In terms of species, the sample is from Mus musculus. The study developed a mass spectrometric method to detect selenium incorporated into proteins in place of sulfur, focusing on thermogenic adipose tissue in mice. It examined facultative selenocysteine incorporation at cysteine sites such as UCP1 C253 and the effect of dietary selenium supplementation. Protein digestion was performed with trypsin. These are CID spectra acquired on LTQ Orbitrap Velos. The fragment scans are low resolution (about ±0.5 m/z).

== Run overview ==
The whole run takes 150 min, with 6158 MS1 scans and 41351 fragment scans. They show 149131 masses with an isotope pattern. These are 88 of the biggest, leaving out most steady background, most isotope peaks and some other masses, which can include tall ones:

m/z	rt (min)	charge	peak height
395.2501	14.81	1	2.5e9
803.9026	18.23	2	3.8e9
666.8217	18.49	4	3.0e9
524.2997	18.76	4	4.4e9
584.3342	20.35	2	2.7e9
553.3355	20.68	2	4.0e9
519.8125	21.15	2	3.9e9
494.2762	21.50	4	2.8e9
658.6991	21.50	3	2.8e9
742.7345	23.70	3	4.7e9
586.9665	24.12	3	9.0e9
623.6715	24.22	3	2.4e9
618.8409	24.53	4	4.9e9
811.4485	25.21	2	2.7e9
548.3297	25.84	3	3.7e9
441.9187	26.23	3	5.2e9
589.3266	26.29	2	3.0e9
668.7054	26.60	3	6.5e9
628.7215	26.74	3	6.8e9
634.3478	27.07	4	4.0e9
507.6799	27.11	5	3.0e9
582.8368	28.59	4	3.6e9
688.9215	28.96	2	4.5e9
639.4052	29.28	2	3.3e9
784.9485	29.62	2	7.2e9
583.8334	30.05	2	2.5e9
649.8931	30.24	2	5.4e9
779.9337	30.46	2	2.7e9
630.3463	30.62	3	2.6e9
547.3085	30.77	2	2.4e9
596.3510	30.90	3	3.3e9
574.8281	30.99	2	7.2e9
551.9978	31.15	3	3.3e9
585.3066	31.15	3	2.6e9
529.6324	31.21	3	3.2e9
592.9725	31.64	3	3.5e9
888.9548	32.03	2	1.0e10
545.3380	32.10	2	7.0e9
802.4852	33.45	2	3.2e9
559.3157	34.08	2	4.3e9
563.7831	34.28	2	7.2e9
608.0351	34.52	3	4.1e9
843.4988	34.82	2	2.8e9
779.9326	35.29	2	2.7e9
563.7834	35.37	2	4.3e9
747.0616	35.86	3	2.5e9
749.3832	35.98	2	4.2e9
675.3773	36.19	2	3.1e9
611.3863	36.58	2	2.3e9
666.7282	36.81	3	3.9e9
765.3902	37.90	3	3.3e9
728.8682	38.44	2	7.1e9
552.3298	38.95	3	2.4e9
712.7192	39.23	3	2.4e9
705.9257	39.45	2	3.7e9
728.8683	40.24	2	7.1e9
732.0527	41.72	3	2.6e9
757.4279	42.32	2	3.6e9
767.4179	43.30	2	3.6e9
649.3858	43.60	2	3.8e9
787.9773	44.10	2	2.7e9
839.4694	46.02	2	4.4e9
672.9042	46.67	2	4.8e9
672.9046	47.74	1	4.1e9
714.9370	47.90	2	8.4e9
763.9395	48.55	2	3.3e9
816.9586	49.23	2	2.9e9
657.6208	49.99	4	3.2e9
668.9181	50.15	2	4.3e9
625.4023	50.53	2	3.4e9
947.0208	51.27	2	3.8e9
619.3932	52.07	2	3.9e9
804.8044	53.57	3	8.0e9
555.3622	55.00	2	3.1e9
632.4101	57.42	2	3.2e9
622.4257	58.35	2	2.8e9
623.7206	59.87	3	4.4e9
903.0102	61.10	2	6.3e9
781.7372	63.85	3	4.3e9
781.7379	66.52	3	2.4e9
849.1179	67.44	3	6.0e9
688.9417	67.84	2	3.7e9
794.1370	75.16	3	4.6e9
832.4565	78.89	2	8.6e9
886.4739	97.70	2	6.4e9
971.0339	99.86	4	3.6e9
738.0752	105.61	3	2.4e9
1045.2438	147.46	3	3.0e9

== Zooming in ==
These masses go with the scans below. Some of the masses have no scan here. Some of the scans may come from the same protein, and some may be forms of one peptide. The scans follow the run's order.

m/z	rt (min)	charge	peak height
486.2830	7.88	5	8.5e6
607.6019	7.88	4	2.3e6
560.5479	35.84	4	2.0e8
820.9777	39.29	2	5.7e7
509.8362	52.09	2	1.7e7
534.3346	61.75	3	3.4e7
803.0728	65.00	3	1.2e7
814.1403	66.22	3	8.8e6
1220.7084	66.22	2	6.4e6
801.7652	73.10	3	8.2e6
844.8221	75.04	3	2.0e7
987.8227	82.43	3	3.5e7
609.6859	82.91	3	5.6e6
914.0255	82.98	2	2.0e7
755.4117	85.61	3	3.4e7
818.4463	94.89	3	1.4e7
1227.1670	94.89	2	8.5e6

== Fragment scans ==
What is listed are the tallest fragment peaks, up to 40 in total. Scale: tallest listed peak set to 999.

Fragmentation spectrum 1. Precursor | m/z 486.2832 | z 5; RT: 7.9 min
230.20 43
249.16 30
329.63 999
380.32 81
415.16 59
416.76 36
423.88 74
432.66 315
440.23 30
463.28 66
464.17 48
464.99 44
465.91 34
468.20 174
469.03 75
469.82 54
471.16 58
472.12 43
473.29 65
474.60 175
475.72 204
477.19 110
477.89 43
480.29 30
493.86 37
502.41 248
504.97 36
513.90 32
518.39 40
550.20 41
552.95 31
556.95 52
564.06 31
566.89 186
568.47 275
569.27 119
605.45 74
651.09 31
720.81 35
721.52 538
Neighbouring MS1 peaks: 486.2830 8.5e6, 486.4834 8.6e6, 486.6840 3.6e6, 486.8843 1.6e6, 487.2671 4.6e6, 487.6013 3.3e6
Candidates: {"(+229.16)-K(+229.16)GDEDEHGDK(+229.16)RPK(+229.16)": "very strong"}
Peaks accounted for: 473.29 is y2, 432.66 is y7+++, 380.32 is b3++, 502.41 is b5++, 566.89 is b6++, 721.52 is b9++

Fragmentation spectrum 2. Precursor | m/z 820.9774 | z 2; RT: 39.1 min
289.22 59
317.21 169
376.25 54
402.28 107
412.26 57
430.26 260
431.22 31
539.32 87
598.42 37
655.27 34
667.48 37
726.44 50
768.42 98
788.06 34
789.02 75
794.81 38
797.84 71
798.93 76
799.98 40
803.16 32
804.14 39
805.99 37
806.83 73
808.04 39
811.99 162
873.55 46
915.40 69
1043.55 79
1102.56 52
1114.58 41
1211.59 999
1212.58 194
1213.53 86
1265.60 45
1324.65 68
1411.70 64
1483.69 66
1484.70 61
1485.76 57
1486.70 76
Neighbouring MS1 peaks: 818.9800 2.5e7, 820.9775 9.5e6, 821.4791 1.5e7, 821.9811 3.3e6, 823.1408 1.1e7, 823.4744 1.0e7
Candidates: {"(+229.16)-SIPAGAFTQYK(+229.16)": "very strong"}
Peaks accounted for: 376.25 is y1, 539.32 is y2, 667.48 is y3, 768.42 is y4, 915.40 is y5, 1043.55 is y7, 1114.58 is y8, 1211.59 is y9, 1324.65 is y10, 317.21 is b1, 430.26 is b2, 598.42 is b4, 655.27 is b5, 726.44 is b6, 873.55 is b7, 1102.56 is b9, 1265.60 is b10, 412.26 is b2-H2O, 289.22 is a1, 402.28 is a2, 811.99 is parent-H2O++, 431.22 is b2 M+1, 1212.58 is y9 M+1

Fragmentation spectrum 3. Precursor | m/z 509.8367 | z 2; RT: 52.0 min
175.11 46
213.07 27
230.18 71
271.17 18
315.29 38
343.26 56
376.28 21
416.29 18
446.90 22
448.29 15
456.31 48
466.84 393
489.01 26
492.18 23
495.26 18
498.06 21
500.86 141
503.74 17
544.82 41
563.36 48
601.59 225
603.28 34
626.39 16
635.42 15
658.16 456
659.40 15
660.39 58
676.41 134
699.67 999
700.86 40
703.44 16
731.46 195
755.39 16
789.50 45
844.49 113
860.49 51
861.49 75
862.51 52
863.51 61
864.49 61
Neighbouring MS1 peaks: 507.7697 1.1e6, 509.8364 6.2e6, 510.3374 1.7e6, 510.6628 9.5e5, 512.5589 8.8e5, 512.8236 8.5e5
Candidates: {"(+229.16)-ILFGALR": "very strong"}
Peaks accounted for: 175.11 is y1, 563.36 is y5, 676.41 is y6, 343.26 is b1, 456.31 is b2, 603.28 is b3, 660.39 is b4, 731.46 is b5, 844.49 is b6, 315.29 is a1, 500.86 is parent-H2O++

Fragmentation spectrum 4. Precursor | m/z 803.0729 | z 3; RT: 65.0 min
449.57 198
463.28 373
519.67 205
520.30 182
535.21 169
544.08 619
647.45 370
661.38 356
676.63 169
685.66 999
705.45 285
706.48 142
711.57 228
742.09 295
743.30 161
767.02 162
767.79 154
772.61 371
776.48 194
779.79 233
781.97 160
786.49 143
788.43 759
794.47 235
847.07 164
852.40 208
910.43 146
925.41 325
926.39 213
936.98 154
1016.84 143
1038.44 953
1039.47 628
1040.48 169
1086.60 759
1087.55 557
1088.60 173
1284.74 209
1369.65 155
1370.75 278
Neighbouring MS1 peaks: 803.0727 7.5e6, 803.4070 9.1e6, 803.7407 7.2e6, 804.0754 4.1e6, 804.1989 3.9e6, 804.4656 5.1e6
Candidates: {"(+229.16)-SGC(+125.05)EGHLPWPNGIC(+125.05)TK(+229.16)": "strong"}
Peaks accounted for: 705.45 is y3, 1086.60 is y7, 544.08 is y7++, 1369.65 is y9, 685.66 is y9++, 742.09 is y10++, 788.43 is b5, 925.41 is b6, 463.28 is b6++, 1038.44 is b7, 519.67 is b7++, 661.38 is b9++, 767.02 is b11++, 852.40 is b13++, 786.49 is b12-H2O++, 706.48 is y3 M+1, 926.39 is b6 M+1, 1039.47 is b7 M+1, 1087.55 is y7 M+1

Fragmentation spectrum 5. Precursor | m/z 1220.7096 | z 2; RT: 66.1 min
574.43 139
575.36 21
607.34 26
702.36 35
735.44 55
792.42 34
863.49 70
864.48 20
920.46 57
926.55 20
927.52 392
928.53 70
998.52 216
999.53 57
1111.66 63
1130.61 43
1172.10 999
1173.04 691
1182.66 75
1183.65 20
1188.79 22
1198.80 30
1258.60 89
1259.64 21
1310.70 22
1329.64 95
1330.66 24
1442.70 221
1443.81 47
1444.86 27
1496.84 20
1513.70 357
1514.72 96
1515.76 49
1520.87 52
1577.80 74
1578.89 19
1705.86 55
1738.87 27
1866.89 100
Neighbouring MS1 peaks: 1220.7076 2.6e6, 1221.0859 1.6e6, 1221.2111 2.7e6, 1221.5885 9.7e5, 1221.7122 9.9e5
Candidates: {"(+229.16)-TLYQGAGPLQAIAPQGAPTK(+229.16)": "very strong"}
Peaks accounted for: 574.43 is y3, 702.36 is y5, 927.52 is y7, 998.52 is y8, 1111.66 is y9, 1182.66 is y10, 1310.70 is y11, 1520.87 is y13, 1577.80 is y14, 1705.86 is y16, 607.34 is b3, 735.44 is b4, 792.42 is b5, 863.49 is b6, 920.46 is b7, 1130.61 is b9, 1258.60 is b10, 1329.64 is b11, 1442.70 is b12, 1513.70 is b13, 1738.87 is b15, 1866.89 is b17, 1496.84 is b13-NH3, 575.36 is y3 M+1, 864.48 is b6 M+1, 928.53 is y7 M+1, 1183.65 is y10 M+1, 1259.64 is b10 M+1, 1330.66 is b11 M+1, 1443.81 is b12 M+1, 1514.72 is b13 M+1, 1578.89 is y14 M+1

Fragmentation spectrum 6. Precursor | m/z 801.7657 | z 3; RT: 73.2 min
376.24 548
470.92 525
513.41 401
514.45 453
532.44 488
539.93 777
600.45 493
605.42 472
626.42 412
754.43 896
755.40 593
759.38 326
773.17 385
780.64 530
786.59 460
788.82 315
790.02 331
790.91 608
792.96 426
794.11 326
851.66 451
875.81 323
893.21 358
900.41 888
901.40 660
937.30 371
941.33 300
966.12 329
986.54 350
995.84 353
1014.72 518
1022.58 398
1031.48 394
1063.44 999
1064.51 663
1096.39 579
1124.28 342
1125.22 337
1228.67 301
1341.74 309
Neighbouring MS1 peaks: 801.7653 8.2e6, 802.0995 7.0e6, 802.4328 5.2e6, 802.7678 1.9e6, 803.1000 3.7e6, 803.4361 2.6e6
Candidates: {"(+229.16)-IAPDQWSSLLYGDQSHK(+229.16)": "very strong"}
Peaks accounted for: 376.24 is y1, 513.41 is y2, 600.45 is y3, 900.41 is y6, 1063.44 is y7, 532.44 is y7++, 995.84 is y15++, 1031.48 is y16++, 626.42 is b4, 754.43 is b5, 1014.72 is b16++, 901.40 is y6 M+1, 1064.51 is y7 M+1

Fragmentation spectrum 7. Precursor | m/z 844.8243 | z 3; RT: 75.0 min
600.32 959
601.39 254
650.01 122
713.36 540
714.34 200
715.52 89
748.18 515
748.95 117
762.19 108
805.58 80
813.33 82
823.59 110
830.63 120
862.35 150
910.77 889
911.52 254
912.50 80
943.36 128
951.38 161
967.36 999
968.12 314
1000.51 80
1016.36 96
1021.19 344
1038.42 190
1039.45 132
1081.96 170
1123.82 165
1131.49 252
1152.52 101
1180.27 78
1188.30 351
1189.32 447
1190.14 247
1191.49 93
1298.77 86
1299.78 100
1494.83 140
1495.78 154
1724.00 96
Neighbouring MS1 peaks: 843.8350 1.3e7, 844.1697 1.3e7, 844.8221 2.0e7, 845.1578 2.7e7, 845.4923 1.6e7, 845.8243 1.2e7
Candidates: {"(+229.16)-GPTDLPPMPVTK(+229.16)PIQMVPR": "very strong"}
Peaks accounted for: 1298.77 is y9, 650.01 is y9++, 1494.83 is y11, 748.18 is y11++, 813.33 is y12++, 862.35 is y13++, 910.77 is y14++, 967.36 is y15++, 1123.82 is y18++, 600.32 is b4, 713.36 is b5, 1038.42 is b8, 1016.36 is b15++, 1081.96 is b16++, 1131.49 is b17++, 601.39 is b4 M+1, 714.34 is b5 M+1, 1039.45 is b8 M+1, 1495.78 is y11 M+1

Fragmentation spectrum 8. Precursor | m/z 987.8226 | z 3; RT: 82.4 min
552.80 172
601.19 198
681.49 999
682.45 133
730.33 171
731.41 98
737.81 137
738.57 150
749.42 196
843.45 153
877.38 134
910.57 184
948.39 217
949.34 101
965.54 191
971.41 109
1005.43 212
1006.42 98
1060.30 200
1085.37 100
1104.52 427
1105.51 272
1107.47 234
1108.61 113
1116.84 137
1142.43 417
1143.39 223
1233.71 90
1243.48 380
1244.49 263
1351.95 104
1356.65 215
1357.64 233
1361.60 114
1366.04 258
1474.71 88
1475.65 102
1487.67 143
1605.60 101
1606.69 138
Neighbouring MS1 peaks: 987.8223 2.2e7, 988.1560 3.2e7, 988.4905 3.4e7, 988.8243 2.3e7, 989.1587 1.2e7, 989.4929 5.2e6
Candidates: {"(+229.16)-EGAFDGAAGVQELMLTGNQLETMHGR": "very strong"}
Peaks accounted for: 601.19 is y5, 730.33 is y6, 843.45 is y7, 971.41 is y8, 1085.37 is y9, 1142.43 is y10, 1243.48 is y11, 1356.65 is y12, 1487.67 is y13, 749.42 is b5, 877.38 is b7, 948.39 is b8, 1005.43 is b9, 1104.52 is b10, 552.80 is b10++, 1361.60 is b12, 681.49 is b12++, 1474.71 is b13, 737.81 is b13++, 1605.60 is b14, 910.57 is b16++, 1060.30 is b19++, 1116.84 is b20++, 1366.04 is b24++, 1107.47 is y21++ or b20-H2O++, 731.41 is y6 M+1, 949.34 is b8 M+1, 1006.42 is b9 M+1, 1105.51 is b10 M+1, 1143.39 is y10 M+1, 1244.49 is y11 M+1

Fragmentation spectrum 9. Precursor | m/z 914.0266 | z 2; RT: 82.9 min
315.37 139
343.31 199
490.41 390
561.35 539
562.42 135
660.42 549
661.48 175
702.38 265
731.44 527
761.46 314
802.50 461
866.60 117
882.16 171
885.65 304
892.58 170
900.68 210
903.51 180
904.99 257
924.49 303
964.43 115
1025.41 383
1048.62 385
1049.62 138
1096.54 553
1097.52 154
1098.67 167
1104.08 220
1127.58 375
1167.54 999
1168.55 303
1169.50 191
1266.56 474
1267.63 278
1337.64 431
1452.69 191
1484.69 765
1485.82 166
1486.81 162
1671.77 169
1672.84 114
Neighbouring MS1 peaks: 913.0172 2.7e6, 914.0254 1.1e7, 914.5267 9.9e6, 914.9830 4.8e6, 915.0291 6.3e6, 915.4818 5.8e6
Candidates: {"(+229.16)-IFAVAATYPYQVVR": "very strong"}
Peaks accounted for: 761.46 is y6, 924.49 is y7, 1025.41 is y8, 1096.54 is y9, 1167.54 is y10, 1266.56 is y11, 1337.64 is y12, 1484.69 is y13, 343.31 is b1, 490.41 is b2, 561.35 is b3, 660.42 is b4, 731.44 is b5, 802.50 is b6, 903.51 is b7, 1048.62 is b8-H2O, 315.37 is a1, 904.99 is parent-H2O++, 562.42 is b3 M+1, 661.48 is b4 M+1, 1049.62 is b8-H2O M+1, 1097.52 is y9 M+1, 1168.55 is y10 M+1, 1267.63 is y11 M+1, 1485.82 is y13 M+1

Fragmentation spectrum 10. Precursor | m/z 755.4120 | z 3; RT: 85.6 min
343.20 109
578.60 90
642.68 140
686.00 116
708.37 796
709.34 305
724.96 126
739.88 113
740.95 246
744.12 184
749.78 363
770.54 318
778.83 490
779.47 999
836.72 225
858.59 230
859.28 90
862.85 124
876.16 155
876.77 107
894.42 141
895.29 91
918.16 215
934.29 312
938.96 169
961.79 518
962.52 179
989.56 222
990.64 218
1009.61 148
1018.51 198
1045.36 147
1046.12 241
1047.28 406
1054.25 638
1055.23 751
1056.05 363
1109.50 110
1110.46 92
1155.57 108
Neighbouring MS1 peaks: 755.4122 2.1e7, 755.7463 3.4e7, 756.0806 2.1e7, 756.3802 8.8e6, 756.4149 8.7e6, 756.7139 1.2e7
Candidates: unassigned

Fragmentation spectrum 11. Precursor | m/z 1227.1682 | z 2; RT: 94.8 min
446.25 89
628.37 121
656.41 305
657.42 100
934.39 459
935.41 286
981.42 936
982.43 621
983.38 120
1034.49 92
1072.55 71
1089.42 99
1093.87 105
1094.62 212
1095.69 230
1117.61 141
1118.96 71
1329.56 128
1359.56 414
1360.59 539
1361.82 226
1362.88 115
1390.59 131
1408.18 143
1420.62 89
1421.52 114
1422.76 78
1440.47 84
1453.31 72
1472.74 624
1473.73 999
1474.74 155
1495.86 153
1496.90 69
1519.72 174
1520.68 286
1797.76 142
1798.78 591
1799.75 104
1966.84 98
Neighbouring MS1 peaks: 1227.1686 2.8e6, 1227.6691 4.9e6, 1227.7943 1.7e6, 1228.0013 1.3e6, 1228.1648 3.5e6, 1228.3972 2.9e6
Candidates: {"(+229.16)-ESPIPIDIPSAAVPSYVPESR": "strong"}
Peaks accounted for: 934.39 is y8, 1359.56 is y13, 1472.74 is y14, 1797.76 is y17, 446.25 is b2, 656.41 is b4, 981.42 is b7, 1094.62 is b8, 1420.62 is b12, 1519.72 is b13, 628.37 is a4, 657.42 is b4 M+1, 935.41 is y8 M+1, 982.43 is b7 M+1

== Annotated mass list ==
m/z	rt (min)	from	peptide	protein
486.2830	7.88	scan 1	(+229.16)-K(+229.16)GDEDEHGDK(+229.16)RPK(+229.16)	Ddx23
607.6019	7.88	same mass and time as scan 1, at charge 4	(+229.16)-K(+229.16)GDEDEHGDK(+229.16)RPK(+229.16)	Ddx23
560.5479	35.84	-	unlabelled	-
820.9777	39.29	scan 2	(+229.16)-SIPAGAFTQYK(+229.16)	Slit3
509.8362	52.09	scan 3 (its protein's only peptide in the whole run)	(+229.16)-ILFGALR	Cd14 (rests on one peptide)
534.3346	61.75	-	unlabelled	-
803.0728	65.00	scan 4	(+229.16)-SGC(+125.05)EGHLPWPNGIC(+125.05)TK(+229.16)	Nploc4
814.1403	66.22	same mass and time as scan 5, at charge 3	(+229.16)-TLYQGAGPLQAIAPQGAPTK(+229.16)	Rc3h1
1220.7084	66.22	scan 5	(+229.16)-TLYQGAGPLQAIAPQGAPTK(+229.16)	Rc3h1
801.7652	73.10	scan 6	(+229.16)-IAPDQWSSLLYGDQSHK(+229.16)	Rc3h1
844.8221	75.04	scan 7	(+229.16)-GPTDLPPMPVTK(+229.16)PIQMVPR	Rc3h1
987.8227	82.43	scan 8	(+229.16)-EGAFDGAAGVQELMLTGNQLETMHGR	Slit3
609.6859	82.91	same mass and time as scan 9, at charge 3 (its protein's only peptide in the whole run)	(+229.16)-IFAVAATYPYQVVR	Slc25a32 (rests on one peptide)
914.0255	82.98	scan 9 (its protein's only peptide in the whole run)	(+229.16)-IFAVAATYPYQVVR	Slc25a32 (rests on one peptide)
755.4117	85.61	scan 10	unlabelled	-
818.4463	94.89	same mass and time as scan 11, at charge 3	(+229.16)-ESPIPIDIPSAAVPSYVPESR	Rc3h1
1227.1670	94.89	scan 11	(+229.16)-ESPIPIDIPSAAVPSYVPESR	Rc3h1

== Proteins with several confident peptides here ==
- Scans 2 and 8: 2 peptides of Slit homolog 3 protein (Slit3, Q9WVB4). These scans cover residues 321-331 and 574-599 of its 1523 residues.
- Scans 5, 6, 7 and 11: 4 peptides of Roquin-1 (Rc3h1, Q4VGL6). These scans cover residues 298-314, 561-579, 688-708 and 886-905 of its 1130 residues.